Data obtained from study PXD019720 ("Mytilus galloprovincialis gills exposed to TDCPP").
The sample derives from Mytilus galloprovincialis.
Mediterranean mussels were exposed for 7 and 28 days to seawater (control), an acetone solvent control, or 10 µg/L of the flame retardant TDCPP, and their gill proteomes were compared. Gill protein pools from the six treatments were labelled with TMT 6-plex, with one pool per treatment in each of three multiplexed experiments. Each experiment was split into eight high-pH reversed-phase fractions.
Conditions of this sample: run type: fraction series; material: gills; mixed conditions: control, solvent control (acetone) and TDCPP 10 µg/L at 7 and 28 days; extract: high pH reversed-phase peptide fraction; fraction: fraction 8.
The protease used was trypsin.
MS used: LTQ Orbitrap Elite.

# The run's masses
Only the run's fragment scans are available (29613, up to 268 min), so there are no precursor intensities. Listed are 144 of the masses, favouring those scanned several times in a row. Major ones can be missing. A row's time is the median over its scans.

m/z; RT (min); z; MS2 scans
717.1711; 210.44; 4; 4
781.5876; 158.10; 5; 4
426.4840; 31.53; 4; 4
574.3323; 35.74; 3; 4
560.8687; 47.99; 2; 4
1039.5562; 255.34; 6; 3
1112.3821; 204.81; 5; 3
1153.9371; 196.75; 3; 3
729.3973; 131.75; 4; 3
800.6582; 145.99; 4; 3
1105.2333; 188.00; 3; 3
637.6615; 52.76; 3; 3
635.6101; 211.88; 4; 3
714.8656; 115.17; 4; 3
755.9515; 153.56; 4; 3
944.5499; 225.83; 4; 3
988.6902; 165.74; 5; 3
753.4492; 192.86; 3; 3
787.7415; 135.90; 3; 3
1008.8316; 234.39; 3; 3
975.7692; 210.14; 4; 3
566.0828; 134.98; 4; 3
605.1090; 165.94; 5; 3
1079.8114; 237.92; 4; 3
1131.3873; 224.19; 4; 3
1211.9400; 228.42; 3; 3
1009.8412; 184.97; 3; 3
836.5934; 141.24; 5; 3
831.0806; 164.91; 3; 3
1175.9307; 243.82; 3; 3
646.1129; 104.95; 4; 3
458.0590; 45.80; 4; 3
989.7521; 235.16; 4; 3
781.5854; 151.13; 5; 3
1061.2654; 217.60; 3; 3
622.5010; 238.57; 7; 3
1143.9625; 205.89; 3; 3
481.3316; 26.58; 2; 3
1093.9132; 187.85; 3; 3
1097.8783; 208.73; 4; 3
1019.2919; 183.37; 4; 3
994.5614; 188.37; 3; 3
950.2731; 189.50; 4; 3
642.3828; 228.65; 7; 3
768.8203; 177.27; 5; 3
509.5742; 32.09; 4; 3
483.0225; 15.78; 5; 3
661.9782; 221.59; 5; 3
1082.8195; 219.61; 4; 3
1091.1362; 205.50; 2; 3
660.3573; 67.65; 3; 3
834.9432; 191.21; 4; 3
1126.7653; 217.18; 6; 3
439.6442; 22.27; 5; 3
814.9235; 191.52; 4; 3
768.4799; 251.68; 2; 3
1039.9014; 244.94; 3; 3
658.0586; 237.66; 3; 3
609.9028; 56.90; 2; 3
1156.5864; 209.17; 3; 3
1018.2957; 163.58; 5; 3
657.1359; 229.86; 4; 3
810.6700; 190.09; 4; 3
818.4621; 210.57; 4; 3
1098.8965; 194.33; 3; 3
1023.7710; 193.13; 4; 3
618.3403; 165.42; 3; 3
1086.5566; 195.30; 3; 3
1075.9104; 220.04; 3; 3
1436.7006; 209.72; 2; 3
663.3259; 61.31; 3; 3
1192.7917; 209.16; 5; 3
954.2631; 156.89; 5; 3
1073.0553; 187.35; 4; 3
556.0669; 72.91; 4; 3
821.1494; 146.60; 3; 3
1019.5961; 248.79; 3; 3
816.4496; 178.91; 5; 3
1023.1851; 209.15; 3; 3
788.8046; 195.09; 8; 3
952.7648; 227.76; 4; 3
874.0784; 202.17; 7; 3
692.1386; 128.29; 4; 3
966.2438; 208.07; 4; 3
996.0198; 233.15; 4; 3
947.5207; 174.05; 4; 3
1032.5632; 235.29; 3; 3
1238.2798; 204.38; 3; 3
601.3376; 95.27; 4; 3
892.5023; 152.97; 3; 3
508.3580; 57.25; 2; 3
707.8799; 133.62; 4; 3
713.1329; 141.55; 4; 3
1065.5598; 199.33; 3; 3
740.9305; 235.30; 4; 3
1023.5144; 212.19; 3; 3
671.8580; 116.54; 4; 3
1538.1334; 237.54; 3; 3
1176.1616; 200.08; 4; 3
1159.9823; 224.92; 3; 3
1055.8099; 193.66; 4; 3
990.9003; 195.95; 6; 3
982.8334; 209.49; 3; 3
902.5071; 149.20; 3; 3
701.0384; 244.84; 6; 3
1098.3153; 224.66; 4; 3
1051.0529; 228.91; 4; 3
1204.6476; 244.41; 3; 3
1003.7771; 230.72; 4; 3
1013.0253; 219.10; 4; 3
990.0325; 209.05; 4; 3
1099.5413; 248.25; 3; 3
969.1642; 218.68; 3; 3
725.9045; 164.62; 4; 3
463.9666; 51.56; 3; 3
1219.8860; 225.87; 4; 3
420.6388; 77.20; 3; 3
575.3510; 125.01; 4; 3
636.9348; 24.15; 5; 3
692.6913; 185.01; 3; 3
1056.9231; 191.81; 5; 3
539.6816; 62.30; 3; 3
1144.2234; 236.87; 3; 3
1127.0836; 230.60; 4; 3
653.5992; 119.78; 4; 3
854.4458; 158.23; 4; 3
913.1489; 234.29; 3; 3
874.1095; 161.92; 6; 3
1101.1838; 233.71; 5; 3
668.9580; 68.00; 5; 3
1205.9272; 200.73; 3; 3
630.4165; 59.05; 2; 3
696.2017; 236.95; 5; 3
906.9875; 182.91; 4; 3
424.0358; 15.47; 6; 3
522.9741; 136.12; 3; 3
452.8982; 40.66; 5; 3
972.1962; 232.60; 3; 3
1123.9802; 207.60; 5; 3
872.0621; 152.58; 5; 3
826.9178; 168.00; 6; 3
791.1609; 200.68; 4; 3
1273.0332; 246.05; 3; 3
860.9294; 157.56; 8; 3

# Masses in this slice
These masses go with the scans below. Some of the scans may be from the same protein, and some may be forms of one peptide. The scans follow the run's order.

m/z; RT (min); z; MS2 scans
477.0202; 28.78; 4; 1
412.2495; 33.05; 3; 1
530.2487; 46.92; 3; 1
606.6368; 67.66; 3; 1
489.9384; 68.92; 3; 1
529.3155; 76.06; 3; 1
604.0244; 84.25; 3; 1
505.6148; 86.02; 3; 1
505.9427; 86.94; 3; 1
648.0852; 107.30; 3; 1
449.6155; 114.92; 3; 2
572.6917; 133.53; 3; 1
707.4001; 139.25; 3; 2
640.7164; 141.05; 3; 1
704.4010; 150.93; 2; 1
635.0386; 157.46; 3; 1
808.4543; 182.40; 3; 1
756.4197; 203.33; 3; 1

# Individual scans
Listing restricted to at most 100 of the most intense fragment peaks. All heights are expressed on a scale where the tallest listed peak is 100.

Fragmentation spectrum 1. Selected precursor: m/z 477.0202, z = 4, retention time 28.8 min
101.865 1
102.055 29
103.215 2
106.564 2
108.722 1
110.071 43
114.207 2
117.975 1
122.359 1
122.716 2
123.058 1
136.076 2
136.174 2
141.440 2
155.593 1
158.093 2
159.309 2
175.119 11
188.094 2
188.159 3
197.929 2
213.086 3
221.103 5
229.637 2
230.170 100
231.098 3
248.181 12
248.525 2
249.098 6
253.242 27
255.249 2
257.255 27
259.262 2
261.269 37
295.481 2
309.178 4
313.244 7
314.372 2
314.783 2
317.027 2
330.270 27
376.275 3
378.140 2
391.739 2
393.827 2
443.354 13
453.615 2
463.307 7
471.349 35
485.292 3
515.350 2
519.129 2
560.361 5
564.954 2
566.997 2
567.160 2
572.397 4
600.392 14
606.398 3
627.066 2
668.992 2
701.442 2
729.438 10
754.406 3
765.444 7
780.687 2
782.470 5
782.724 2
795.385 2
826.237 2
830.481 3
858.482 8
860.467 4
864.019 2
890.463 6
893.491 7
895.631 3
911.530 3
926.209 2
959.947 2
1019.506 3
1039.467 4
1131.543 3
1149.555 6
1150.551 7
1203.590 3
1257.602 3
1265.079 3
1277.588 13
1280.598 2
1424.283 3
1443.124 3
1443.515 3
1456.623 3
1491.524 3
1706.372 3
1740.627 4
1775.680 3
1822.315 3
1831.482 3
Annotated peaks: intact tag at 230.170, Imm-H at 110.071, b2 at 471.349, Imm-E at 102.055, a1 at 330.270, b3 at 600.392, a2 at 443.354, y1 at 175.119, b4 at 729.438, b5 at 858.482, y4-NH3 at 765.444, y5-NH3 at 893.491, y4 at 782.470, a3 at 572.397, a5 at 830.481, y2-NH3 at 515.350, a4 at 701.442, y1-NH3 at 158.093, y4++ at 391.739, Imm-Y at 136.076
Match: K(tmt)LEEEHQSYK(tmt)R, leaning
Source protein: Rootletin (MGAL_10B030738, A0A8B6DTX0), if the peptide is right

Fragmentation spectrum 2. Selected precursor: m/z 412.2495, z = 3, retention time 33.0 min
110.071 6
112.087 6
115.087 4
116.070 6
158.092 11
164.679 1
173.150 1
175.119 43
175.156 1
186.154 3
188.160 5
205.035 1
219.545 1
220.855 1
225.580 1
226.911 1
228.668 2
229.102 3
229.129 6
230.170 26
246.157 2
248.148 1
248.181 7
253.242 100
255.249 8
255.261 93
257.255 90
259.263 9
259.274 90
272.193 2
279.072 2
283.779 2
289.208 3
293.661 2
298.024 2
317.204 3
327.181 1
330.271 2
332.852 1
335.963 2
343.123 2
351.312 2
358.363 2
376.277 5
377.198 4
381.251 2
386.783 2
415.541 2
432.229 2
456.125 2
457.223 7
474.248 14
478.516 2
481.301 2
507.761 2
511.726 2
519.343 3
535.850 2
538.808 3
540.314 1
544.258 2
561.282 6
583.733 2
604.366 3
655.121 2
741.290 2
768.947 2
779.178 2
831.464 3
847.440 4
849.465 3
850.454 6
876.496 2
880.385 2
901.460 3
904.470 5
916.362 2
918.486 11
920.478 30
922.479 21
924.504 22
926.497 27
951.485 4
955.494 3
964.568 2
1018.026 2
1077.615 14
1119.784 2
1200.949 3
Annotated peaks: y1 at 175.119, intact tag at 230.170, y4 at 474.248, y1-NH3 at 158.092, y4-NH3 at 457.223, Imm-R-NH3 at 112.087, y2-NH3 at 229.129, y5 at 561.282, y3 at 377.198, a1 at 289.208, b1 at 317.204, y2 at 246.157, y5-NH3 at 544.258, b3++ at 381.251
Match: (tmt)-SK(tmt)SPMAR, fairly confident
Source protein: Rootletin (MGAL_10B030738, A0A8B6DTX0)

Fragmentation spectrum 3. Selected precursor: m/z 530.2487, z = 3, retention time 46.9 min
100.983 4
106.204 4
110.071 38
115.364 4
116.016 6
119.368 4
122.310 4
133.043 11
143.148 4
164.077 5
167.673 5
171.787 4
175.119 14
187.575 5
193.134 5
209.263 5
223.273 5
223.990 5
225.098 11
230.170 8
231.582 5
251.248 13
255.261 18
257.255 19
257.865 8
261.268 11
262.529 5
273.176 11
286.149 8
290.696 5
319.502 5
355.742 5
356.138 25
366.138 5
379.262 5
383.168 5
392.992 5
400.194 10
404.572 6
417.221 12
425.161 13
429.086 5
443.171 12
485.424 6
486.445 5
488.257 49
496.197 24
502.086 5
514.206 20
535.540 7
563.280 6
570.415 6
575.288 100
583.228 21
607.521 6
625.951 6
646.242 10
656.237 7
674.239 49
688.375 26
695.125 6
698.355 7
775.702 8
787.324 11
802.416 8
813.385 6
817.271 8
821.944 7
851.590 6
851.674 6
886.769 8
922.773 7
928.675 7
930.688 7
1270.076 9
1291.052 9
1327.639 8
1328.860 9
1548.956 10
Annotated peaks: y5 at 575.288, y4 at 488.257, b6 at 674.239, Imm-H at 110.071, y6 at 688.375, b3 at 356.138, b5-H2O at 496.197, b5 at 514.206, y1 at 175.119, b4-H2O at 425.161, y3 at 417.221, b4 at 443.171, internal HS at 225.098, b7 at 787.324, Imm-C(cam) at 133.043, a6 at 646.242, y3-NH3 at 400.194, y7 at 802.416, y2-NH3 at 286.149
Match: SMHSAC(cam)LNLSANQR, confident
Source protein: Rootletin (MGAL_10B030738, A0A8B6DTX0)

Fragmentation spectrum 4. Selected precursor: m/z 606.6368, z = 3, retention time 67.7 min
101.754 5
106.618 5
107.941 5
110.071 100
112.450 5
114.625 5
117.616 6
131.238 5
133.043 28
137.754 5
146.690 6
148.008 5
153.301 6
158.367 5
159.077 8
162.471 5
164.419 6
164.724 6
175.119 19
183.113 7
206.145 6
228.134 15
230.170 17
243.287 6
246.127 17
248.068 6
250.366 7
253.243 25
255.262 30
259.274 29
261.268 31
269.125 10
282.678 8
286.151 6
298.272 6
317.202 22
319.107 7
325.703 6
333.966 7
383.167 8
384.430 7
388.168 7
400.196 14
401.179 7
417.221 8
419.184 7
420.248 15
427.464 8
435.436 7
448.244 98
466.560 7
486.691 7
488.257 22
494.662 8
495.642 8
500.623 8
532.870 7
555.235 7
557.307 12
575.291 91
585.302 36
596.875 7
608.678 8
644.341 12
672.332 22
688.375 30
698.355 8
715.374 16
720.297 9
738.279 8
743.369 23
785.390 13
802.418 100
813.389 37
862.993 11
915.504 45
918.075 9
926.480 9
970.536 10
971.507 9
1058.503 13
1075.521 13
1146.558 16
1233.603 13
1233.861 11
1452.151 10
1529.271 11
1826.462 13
Compared with scan 3, the neutral mass is about 229.16 Da heavier. Shared peaks include that scan's y1, y3, y4, y5, y6 and y7. Moved by the same mass: that scan's b3 to 585.302, b4 to 672.332, b5 to 743.369.
Annotated peaks: Imm-H at 110.071, y7 at 802.418, b2 at 448.244, y5 at 575.291, y8 at 915.504, b13-H2O++ at 813.389, b3 at 585.302, y6 at 688.375, Imm-C(cam) at 133.043, b5 at 743.369, b4 at 672.332, b1 at 317.202, y4 at 488.257, y1 at 175.119, intact tag at 230.170, y10 at 1146.558, a5 at 715.374, internal LN at 228.134, a2 at 420.248, y3-NH3 at 400.196, y9 at 1075.521, y7-NH3 at 785.390, y9-NH3 at 1058.503, y11 at 1233.603, a3 at 557.307, a4 at 644.341, y3 at 417.221, internal SA at 159.077, internal SANQ at 401.179, internal SAC(cam) at 319.107, internal C(cam)LN at 388.168, y2-NH3 at 286.151
Match: (tmt)-SMHSAC(cam)LNLSANQR, confident
Source protein: Rootletin (MGAL_10B030738, A0A8B6DTX0)

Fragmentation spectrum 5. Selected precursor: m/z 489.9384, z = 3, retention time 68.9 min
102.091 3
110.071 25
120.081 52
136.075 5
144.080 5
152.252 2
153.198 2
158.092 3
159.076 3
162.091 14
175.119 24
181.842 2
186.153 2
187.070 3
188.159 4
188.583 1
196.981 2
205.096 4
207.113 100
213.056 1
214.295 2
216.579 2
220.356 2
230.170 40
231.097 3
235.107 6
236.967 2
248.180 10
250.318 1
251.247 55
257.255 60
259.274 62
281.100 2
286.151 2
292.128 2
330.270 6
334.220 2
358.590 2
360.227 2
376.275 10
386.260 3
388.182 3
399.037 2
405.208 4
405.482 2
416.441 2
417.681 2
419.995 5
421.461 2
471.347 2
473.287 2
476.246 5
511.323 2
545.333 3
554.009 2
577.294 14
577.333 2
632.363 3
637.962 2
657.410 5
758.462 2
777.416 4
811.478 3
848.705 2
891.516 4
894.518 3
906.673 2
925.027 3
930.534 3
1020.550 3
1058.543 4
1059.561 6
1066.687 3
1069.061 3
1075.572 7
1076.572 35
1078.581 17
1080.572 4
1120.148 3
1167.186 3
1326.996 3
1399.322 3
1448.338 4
Annotated peaks: a2 at 207.113, Imm-F at 120.081, intact tag at 230.170, y1 at 175.119, y5 at 577.294, b2 at 235.107, y4 at 476.246, internal GELK(tmt) at 657.410, y3 at 405.208, b6 at 891.516, y1-NH3 at 158.092, y3-NH3 at 388.182, b3 at 292.128, y2-H2O at 286.151
Match: SFGELK(tmt)TATER, leaning
Source protein: Rootletin (MGAL_10B030738, A0A8B6DTX0), if the peptide is right

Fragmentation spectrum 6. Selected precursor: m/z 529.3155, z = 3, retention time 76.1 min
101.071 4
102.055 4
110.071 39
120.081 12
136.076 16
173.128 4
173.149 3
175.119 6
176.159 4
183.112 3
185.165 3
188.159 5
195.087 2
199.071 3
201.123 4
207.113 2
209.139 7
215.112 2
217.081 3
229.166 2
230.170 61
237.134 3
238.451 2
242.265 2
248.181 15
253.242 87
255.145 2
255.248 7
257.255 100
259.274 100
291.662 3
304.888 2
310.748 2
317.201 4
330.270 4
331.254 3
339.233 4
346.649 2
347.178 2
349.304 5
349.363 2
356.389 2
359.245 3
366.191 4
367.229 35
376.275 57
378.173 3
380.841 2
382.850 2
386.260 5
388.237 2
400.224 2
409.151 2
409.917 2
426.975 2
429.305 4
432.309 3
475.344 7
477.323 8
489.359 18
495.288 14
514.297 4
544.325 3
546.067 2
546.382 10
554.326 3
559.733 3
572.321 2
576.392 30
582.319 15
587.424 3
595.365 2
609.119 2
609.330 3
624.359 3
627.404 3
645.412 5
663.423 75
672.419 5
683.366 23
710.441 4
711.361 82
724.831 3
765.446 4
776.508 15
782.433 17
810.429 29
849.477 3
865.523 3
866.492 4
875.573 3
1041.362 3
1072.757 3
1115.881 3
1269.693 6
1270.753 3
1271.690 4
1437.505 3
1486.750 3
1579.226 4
Annotated peaks: b4 at 711.361, y4 at 663.423, intact tag at 230.170, y1 at 376.275, Imm-H at 110.071, b1 at 367.229, y3 at 576.392, b5 at 810.429, a4 at 683.366, y2 at 489.359, a5 at 782.433, y5 at 776.508, b3 at 582.319, b2 at 495.288, y4-H2O at 645.412, Imm-E at 102.055, Imm-Q at 101.071, a1 at 339.233, a3 at 554.326, b3++ at 291.662, y1-NH3 at 359.245, y6 at 875.573, b4-H2O++ at 347.178
Match: (tmt)-HQSEVISSLK(tmt), confident
Source protein: Rootletin (MGAL_10B030738, A0A8B6DTX0)

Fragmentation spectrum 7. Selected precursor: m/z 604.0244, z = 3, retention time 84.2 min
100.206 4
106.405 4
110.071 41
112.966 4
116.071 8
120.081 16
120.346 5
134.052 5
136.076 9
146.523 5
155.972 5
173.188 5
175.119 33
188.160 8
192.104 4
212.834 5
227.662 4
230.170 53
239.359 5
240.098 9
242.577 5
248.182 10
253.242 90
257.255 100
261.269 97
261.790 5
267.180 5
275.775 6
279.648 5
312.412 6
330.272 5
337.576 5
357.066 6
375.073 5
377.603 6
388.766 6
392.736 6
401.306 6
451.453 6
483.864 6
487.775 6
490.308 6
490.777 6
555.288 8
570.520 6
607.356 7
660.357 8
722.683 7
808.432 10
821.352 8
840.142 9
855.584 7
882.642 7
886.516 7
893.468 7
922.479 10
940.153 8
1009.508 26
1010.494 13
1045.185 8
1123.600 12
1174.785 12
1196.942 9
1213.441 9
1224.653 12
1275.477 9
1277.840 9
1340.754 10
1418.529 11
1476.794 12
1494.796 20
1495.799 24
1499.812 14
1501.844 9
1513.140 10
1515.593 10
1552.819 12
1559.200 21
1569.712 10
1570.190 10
Annotated peaks: intact tag at 230.170, y1 at 175.119, y9 at 1009.508, Imm-F at 120.081, y8 at 922.479, y7 at 808.432, y5 at 607.356
Match: (tmt)-K(tmt)TLSNSNSFVVR, fairly confident
Source protein: Uncharacterized protein (MGAL_10B068436, A0A8B6HIH3)

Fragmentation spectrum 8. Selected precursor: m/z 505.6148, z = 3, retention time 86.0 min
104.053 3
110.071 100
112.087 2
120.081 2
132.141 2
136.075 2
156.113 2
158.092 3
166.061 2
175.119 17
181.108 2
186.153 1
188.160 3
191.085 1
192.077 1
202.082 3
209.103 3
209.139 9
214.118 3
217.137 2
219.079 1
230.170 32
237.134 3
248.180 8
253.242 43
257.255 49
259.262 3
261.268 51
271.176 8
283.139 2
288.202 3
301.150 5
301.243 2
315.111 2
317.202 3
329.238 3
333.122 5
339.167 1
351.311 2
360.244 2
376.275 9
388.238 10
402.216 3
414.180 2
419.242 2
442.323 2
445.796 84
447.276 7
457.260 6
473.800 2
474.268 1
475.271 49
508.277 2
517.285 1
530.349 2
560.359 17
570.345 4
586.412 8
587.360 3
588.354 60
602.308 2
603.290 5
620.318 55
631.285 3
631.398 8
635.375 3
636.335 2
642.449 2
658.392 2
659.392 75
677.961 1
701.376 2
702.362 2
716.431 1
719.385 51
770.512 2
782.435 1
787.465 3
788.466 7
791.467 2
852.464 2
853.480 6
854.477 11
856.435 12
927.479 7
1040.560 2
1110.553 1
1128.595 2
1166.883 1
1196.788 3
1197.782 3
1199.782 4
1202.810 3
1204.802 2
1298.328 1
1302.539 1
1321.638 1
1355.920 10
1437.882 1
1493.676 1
Annotated peaks: Imm-H at 110.071, b5 at 659.392, b4 at 588.354, y5 at 620.318, y6 at 719.385, b3 at 475.271, intact tag at 230.170, a4 at 560.359, y1 at 175.119, b2 at 388.238, internal HV-CO at 209.139, a5 at 631.398, y2-NH3 at 271.176, a3 at 447.276, y8 at 927.479, b3-H2O at 457.260, internal VNS at 301.150, y5-NH3 at 603.290, internal NSM at 333.122, b4-H2O at 570.345, b1 at 317.202, internal HV at 237.134, y2 at 288.202, internal NS at 202.082, y1-NH3 at 158.092, internal VN at 214.118, internal AH at 209.103, Imm-M at 104.053, y3-NH3 at 402.216, internal VNS-H2O at 283.139, a2 at 360.244, y6-H2O at 701.376, internal AH-CO at 181.108, y3 at 419.242, y9 at 1040.560, y5-H2O at 602.308, y6-NH3 at 702.362, internal NSM-H2O at 315.111, Imm-R-NH3 at 112.087, internal SM at 219.079, internal SM-CO at 191.085
Match: (tmt)-SASLAHVNSMLR, confident
Source protein: Rootletin (MGAL_10B030738, A0A8B6DTX0)

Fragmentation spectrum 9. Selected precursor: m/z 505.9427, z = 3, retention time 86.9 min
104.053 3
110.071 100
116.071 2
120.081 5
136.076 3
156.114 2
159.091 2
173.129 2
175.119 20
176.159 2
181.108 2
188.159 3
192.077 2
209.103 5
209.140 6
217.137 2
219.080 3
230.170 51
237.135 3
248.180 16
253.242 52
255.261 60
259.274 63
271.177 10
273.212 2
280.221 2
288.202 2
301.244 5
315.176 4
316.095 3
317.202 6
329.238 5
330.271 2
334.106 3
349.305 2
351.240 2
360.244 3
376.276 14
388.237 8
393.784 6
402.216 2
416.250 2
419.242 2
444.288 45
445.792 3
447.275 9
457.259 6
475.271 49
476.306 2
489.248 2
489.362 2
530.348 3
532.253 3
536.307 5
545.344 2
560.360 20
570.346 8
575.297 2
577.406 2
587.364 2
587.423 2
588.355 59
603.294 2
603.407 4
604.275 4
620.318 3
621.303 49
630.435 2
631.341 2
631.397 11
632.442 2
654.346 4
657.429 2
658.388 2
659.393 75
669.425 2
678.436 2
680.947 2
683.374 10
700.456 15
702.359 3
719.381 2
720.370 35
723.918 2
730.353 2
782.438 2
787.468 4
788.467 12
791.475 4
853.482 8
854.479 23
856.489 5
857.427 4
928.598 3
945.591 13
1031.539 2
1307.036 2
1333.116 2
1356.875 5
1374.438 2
Compared with scan 8, the neutral mass is about 0.98 Da heavier. Recurring here: scan 8's b1, b2, b3, b4, b5, y1, y2 and y3. Moved by the same mass: that scan's y5 to 621.303, y6 to 720.370.
Annotated peaks: Imm-H at 110.071, b5 at 659.393, b4 at 588.355, intact tag at 230.170, b3 at 475.271, y5 at 621.303, y6 at 720.370, y1 at 175.119, a4 at 560.360, a5 at 631.397, y2-NH3 at 271.177, a3 at 447.275, b2 at 388.237, b4-H2O at 570.346, internal HV-CO at 209.140, b1 at 317.202, b3-H2O at 457.259, internal AH at 209.103, y7 at 857.427, y5-NH3 at 604.275, internal SM at 219.080, a2 at 360.244, internal N(deam)SM at 334.106, y6-H2O at 702.359, internal HV at 237.135, Imm-M at 104.053, internal N(deam)SM-H2O at 316.095, y3 at 419.242, y3-NH3 at 402.216, y4-NH3 at 489.248, y2 at 288.202, y5-H2O at 603.294, internal AH-CO at 181.108
Match: (tmt)-SASLAHVN(deam)SMLR, confident
Source protein: Rootletin (MGAL_10B030738, A0A8B6DTX0)

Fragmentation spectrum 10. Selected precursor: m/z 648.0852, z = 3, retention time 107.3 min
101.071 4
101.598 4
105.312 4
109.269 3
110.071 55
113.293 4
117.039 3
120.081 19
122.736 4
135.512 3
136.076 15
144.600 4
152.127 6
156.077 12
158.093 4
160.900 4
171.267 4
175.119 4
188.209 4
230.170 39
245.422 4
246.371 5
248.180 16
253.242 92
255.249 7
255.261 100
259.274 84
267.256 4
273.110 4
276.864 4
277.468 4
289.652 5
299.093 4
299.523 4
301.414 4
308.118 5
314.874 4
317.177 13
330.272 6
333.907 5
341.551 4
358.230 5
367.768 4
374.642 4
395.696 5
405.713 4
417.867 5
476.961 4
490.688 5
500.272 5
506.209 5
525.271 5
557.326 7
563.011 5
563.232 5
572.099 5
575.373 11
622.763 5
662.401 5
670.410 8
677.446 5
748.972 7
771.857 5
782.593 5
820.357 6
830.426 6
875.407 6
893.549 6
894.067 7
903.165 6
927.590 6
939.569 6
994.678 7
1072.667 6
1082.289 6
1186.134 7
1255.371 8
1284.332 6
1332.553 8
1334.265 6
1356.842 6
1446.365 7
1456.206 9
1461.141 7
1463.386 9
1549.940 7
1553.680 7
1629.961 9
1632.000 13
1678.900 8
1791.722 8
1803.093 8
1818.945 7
Annotated peaks: intact tag at 230.170, y3 at 575.373, b4 at 670.410, b3 at 557.326, b10-NH3 at 1549.940, y9-NH3++ at 748.972, b1 at 358.230, Imm-Q at 101.071
Match: (tmt)-QAQLVQK(tmt)LQAK(tmt), fairly confident
Source protein: Rootletin (MGAL_10B030738, A0A8B6DTX0)

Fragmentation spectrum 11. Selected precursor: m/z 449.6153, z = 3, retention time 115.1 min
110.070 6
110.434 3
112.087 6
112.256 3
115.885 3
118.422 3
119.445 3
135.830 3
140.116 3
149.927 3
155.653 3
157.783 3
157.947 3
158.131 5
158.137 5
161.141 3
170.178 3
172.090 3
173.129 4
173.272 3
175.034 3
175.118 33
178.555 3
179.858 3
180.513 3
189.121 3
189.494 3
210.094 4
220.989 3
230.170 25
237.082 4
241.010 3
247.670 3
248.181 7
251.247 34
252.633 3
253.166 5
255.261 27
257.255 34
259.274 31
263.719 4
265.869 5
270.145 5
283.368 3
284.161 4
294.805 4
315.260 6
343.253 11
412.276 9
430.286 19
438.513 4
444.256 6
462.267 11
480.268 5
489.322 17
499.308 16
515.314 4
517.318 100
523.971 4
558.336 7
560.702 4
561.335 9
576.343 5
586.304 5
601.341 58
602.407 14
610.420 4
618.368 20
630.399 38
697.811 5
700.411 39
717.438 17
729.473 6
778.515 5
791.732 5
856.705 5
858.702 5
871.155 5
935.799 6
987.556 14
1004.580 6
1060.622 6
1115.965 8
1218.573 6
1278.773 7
Annotated peaks: b3 at 517.318, y5-NH3 at 601.341, y6-NH3 at 700.411, b4 at 630.399, y1 at 175.118, intact tag at 230.170, y5 at 618.368, b2 at 430.286, a3 at 489.322, y6 at 717.438, b3-H2O at 499.308, a4 at 602.407, y9-NH3 at 987.556, b1 at 343.253, b2-H2O at 412.276, b5 at 729.473, Imm-R-NH3 at 112.087, internal SSLR at 444.256, y9 at 1004.580, a1 at 315.260
Match: (tmt)-LSSIVSSLRR, confident
Source protein: Rootletin (MGAL_10B030738, A0A8B6DTX0)

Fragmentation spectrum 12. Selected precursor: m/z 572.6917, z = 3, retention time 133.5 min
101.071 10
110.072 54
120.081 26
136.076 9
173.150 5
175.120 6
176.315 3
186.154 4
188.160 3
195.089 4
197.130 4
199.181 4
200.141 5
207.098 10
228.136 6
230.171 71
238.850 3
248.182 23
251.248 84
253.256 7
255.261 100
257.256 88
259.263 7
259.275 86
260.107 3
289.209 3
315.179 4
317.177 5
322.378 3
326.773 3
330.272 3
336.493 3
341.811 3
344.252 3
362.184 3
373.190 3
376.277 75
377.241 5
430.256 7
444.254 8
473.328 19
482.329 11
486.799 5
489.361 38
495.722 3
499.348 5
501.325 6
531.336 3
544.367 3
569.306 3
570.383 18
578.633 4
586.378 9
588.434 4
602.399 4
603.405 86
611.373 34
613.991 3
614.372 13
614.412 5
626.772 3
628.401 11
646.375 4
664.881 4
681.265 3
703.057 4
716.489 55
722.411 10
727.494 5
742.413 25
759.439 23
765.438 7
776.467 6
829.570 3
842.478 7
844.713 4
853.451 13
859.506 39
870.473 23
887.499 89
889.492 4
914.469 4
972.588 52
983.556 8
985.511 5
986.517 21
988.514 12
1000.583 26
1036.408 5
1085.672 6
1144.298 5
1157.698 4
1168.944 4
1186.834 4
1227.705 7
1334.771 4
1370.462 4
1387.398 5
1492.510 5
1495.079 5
Annotated peaks: b5 at 887.499, y3 at 603.405, y1 at 376.277, intact tag at 230.171, y4 at 716.489, a6 at 972.588, a5 at 859.506, y2 at 489.361, b3-NH3 at 611.373, b6 at 1000.583, b4-NH3 at 742.413, b5-NH3 at 870.473, b4 at 759.439, b2-NH3 at 482.329, b3 at 628.401, Imm-Q at 101.071, y3-NH3 at 586.378, b6-NH3 at 983.556, b5++ at 444.254, b8 at 1227.705, internal MQI at 373.190, y5 at 829.570
Match: (tmt)-RLEMQIINLK(tmt), confident
Source protein: Rootletin (MGAL_10B030738, A0A8B6DTX0)

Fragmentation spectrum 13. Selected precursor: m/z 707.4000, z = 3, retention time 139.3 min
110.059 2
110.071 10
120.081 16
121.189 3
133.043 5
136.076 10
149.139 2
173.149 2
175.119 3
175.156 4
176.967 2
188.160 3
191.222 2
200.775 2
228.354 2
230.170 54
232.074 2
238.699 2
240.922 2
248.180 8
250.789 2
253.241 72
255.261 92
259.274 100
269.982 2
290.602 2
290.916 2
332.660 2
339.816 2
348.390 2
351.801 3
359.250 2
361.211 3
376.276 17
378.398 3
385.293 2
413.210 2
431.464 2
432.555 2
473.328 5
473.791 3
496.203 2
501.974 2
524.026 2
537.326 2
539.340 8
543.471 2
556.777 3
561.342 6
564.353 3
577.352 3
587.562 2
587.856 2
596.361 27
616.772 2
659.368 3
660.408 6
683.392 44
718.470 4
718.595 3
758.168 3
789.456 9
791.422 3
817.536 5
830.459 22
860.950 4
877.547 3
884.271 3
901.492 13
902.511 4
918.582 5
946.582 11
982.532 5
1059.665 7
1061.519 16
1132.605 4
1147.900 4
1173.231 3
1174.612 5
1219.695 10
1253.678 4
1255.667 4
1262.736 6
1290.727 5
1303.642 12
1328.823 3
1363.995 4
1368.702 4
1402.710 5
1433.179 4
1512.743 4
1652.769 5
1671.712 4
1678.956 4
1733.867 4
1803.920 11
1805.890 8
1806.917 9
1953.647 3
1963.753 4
Annotated peaks: intact tag at 230.170, y4 at 683.392, y3 at 596.361, y5 at 830.459, y1 at 376.276, y7 at 1061.519, Imm-F at 120.081, y6 at 901.492, y9 at 1303.642, b4 at 946.582, Imm-Y at 136.076, b6 at 1219.695, y2 at 539.340, b5 at 1059.665, a7 at 1262.736, a4 at 918.582, y8 at 1174.612, b3 at 817.536, b7 at 1290.727, y10 at 1402.710, Imm-C(cam) at 133.043, b2 at 718.470, b1 at 361.211, b4++ at 473.791, b10++ at 791.422, y1-NH3 at 359.250
Match: (tmt)-MK(tmt)VELC(cam)AFSGYK(tmt), confident
Source protein: Large ribosomal subunit protein eL24 (MGAL_10B009541, A0A8B6C757)

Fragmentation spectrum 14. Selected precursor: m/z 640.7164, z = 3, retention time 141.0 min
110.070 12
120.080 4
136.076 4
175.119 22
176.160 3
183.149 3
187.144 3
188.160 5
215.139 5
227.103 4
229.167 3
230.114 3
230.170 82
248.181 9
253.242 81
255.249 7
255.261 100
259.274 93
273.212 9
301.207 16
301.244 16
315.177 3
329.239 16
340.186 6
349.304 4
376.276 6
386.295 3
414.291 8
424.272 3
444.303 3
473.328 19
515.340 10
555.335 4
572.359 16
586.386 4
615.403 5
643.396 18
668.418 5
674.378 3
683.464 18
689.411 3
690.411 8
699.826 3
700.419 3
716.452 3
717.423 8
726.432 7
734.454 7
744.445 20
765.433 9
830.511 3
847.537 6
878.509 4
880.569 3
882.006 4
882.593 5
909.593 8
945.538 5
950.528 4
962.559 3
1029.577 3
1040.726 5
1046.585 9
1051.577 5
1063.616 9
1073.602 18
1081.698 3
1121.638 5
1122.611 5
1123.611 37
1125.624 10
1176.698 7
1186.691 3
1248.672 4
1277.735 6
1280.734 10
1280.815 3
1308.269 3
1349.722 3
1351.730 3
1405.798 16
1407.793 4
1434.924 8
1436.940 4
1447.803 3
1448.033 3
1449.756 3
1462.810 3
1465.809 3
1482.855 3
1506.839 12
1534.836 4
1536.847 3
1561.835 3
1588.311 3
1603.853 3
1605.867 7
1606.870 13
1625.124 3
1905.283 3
Annotated peaks: intact tag at 230.170, y1 at 175.119, b6 at 744.445, b9 at 1073.602, b5 at 643.396, y11 at 1405.798, b4 at 572.359, b1 at 301.207, y12 at 1506.839, b3 at 515.340, y7 at 1063.616, a1 at 273.212, y7-NH3 at 1046.585, b2 at 414.291, y4-NH3 at 717.423, y4 at 734.454, b6-H2O at 726.432, y8 at 1176.698, y5 at 847.537, y9 at 1277.735, a5 at 615.403, y6-NH3 at 945.538, y3-NH3 at 586.386, y5-NH3 at 830.511, b10 at 1186.691, internal TGA at 230.114, a2 at 386.295, a6 at 716.452, y5++ at 424.272, y6 at 962.559
Match: (tmt)-AITGATLTDIMAK(tmt)R, confident
Source protein: Large ribosomal subunit protein eL24 (MGAL_10B009541, A0A8B6C757)

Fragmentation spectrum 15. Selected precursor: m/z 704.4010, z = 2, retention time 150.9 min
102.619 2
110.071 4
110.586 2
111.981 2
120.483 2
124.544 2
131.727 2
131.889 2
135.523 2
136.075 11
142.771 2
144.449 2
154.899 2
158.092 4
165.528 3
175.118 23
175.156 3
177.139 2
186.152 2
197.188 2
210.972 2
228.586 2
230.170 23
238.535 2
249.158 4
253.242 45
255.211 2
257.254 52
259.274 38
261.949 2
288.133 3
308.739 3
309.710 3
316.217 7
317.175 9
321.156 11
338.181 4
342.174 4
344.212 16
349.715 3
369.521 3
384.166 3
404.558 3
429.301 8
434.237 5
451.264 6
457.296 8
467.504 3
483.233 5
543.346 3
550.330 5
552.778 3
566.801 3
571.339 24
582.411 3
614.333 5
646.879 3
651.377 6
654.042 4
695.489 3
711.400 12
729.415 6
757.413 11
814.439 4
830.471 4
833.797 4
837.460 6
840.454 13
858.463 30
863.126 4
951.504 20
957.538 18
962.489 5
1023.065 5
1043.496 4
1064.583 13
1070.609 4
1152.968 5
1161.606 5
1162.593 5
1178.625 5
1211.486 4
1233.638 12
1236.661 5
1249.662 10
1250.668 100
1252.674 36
Annotated peaks: b5 at 858.463, b3 at 571.339, intact tag at 230.170, y1 at 175.118, y7 at 951.504, b6 at 957.538, b1 at 344.212, b5-H2O at 840.454, y8 at 1064.583, Imm-Y at 136.075, b4 at 757.413, y2-NH3 at 321.156, a2 at 429.301, b2 at 457.296, a1 at 316.217, y5 at 651.377, y3 at 451.264, y6 at 837.460, y3-NH3 at 434.237, y4 at 550.330, b7 at 1070.609, a5 at 830.471, y2 at 338.181, y1-NH3 at 158.092, a3 at 543.346
Match: (tmt)-NINWTVLYR, confident
Source protein: Large ribosomal subunit protein eL24 (MGAL_10B009541, A0A8B6C757)

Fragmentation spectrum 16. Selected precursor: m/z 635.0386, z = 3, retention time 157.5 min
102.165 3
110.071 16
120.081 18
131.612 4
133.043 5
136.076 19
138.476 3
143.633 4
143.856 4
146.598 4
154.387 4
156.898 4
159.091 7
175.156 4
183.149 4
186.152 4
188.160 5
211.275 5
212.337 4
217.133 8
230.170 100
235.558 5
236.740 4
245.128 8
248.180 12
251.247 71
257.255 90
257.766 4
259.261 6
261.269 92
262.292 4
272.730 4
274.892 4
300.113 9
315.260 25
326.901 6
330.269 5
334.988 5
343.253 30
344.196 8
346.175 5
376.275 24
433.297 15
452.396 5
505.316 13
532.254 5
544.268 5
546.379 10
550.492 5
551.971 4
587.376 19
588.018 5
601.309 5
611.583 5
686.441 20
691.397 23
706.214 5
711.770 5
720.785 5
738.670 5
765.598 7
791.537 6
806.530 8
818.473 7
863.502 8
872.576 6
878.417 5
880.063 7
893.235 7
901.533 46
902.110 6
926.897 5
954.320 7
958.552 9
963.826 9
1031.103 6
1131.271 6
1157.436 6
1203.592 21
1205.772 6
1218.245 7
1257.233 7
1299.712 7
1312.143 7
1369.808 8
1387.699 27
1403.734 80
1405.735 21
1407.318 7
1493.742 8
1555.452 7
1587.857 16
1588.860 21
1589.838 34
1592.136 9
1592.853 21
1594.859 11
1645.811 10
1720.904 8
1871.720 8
Annotated peaks: intact tag at 230.170, y5 at 901.533, b1 at 343.253, a1 at 315.260, y1 at 376.275, y3 at 691.397, b4 at 686.441, b3 at 587.376, Imm-F at 120.081, y2 at 505.316, Imm-W at 159.091, y8-NH3 at 1299.712, Imm-C(cam) at 133.043
Match: (tmt)-LPFVC(cam)RPLWEK(tmt), confident
Source protein: Uncharacterized protein (MGAL_10B068436, A0A8B6HIH3)

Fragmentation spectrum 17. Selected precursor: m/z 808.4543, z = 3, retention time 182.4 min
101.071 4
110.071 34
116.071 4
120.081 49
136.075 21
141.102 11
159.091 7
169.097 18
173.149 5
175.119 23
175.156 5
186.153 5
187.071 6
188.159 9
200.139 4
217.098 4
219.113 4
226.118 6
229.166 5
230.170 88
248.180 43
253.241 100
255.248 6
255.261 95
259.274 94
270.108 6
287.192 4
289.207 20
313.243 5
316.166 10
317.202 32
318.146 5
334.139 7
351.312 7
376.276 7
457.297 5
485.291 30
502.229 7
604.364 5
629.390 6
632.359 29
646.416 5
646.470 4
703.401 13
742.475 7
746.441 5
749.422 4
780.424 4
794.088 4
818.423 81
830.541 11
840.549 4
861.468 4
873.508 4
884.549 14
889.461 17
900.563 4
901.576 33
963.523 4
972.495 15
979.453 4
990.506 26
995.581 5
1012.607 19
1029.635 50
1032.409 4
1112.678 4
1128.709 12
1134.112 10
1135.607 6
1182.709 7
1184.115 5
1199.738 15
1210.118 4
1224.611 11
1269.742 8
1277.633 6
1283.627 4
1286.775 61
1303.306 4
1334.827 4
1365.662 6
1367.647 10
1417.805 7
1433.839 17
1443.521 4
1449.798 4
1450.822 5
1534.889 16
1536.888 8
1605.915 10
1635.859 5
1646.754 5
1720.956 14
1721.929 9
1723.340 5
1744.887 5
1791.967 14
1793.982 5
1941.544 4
Annotated peaks: intact tag at 230.170, b6 at 818.423, y10 at 1286.775, y7 at 1029.635, Imm-F at 120.081, y6 at 901.576, b1 at 317.202, b3 at 485.291, b4 at 632.359, b8 at 990.506, y1 at 175.119, a1 at 289.207, y7-NH3 at 1012.607, internal PA at 169.097, y11 at 1433.839, b7 at 889.461, y12 at 1534.889, y9 at 1199.738, b8-H2O at 972.495, y6-NH3 at 884.549, y14 at 1720.956, b5 at 703.401, y8 at 1128.709, internal PA-CO at 141.102, b10 at 1224.611, y5 at 830.541, internal PAF at 316.166, y13 at 1605.915, y10-NH3 at 1269.742, internal FAD at 334.139, internal PAFAD at 502.229, y9-NH3 at 1182.709, y4-NH3 at 742.475, b11-H2O at 1277.633, y3-NH3 at 629.390, internal AD at 187.071, a3 at 457.297, y3 at 646.416, a4 at 604.364, a7 at 861.468, internal AF at 219.113, Imm-Q at 101.071
Match: (tmt)-SPAFADATFSAVQAALNK(tmt)R, confident
Source protein: Rootletin (MGAL_10B030738, A0A8B6DTX0)

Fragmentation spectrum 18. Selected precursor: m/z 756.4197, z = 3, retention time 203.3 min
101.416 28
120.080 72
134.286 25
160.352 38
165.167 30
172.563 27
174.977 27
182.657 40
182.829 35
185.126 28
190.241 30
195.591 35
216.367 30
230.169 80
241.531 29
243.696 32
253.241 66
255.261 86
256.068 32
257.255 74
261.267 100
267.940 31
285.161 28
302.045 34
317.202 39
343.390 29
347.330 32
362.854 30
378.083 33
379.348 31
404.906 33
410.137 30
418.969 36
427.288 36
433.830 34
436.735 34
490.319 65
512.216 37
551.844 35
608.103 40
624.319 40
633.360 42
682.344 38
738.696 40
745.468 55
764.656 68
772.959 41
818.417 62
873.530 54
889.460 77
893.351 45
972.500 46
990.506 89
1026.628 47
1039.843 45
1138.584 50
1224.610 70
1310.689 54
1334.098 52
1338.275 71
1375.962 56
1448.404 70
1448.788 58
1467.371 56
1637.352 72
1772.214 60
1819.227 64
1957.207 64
Compared with scan 17, the neutral mass is about 156.10 Da lighter. The peaks in common include that scan's b1, b6, b7, b8 and b10. Moved by the same mass: scan 17's y3 to 490.319 (y2 here), y6 to 745.468 (y5 here), y7 to 873.530 (y6 here).
Annotated peaks: b8 at 990.506, intact tag at 230.169, b7 at 889.460, Imm-F at 120.080, b10 at 1224.610, y2 at 490.319, b6 at 818.417, y5 at 745.468, y6 at 873.530, y8-NH3 at 1026.628, b8-H2O at 972.500, b1 at 317.202
Match: (tmt)-SPAFADATFSAVQAALNK(tmt), fairly confident
Source protein: Rootletin (MGAL_10B030738, A0A8B6DTX0)

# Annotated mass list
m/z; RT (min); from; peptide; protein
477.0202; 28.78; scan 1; K(tmt)LEEEHQSYK(tmt)R (uncertain); Rootletin (A0A8B6DTX0), if the peptide is right
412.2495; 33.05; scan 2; (tmt)-SK(tmt)SPMAR; Rootletin (A0A8B6DTX0)
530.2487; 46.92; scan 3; SMHSAC(cam)LNLSANQR; Rootletin (A0A8B6DTX0)
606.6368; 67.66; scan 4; (tmt)-SMHSAC(cam)LNLSANQR; Rootletin (A0A8B6DTX0)
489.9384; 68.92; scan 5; SFGELK(tmt)TATER (uncertain); Rootletin (A0A8B6DTX0), if the peptide is right
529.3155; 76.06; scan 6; (tmt)-HQSEVISSLK(tmt); Rootletin (A0A8B6DTX0)
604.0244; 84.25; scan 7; (tmt)-K(tmt)TLSNSNSFVVR; Uncharacterized protein (A0A8B6HIH3)
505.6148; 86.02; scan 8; (tmt)-SASLAHVNSMLR; Rootletin (A0A8B6DTX0)
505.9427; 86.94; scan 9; (tmt)-SASLAHVN(deam)SMLR; Rootletin (A0A8B6DTX0)
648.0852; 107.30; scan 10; (tmt)-QAQLVQK(tmt)LQAK(tmt); Rootletin (A0A8B6DTX0)
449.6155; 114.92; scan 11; (tmt)-LSSIVSSLRR; Rootletin (A0A8B6DTX0)
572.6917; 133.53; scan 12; (tmt)-RLEMQIINLK(tmt); Rootletin (A0A8B6DTX0)
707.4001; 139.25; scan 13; (tmt)-MK(tmt)VELC(cam)AFSGYK(tmt); Large ribosomal subunit protein eL24 (A0A8B6C757)
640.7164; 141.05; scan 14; (tmt)-AITGATLTDIMAK(tmt)R; Large ribosomal subunit protein eL24 (A0A8B6C757)
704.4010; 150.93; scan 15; (tmt)-NINWTVLYR; Large ribosomal subunit protein eL24 (A0A8B6C757)
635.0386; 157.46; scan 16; (tmt)-LPFVC(cam)RPLWEK(tmt); Uncharacterized protein (A0A8B6HIH3)
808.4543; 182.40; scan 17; (tmt)-SPAFADATFSAVQAALNK(tmt)R; Rootletin (A0A8B6DTX0)
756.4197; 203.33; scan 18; (tmt)-SPAFADATFSAVQAALNK(tmt); Rootletin (A0A8B6DTX0)

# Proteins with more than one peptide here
- Scans 2, 3, 4, 6, 8, 9, 10, 11, 12, 17 and 18: 9 peptides of Rootletin (MGAL_10B030738, A0A8B6DTX0). These scans cover residues 193-203, 267-278, 372-385, 543-549, 552-570, 604-613, 933-942 and 1472-1481 of its 1630 residues. Scans 1 and 5 may belong here too.
- Scans 7 and 16: 2 peptides of Uncharacterized protein (MGAL_10B068436, A0A8B6HIH3). These scans cover residues 309-320 and 2530-2540 of its 2667 residues.
- Scans 13, 14 and 15: 3 peptides of Large ribosomal subunit protein eL24 (MGAL_10B009541, A0A8B6C757). These scans cover residues 1-12, 48-56 and 81-94 of its 154 residues.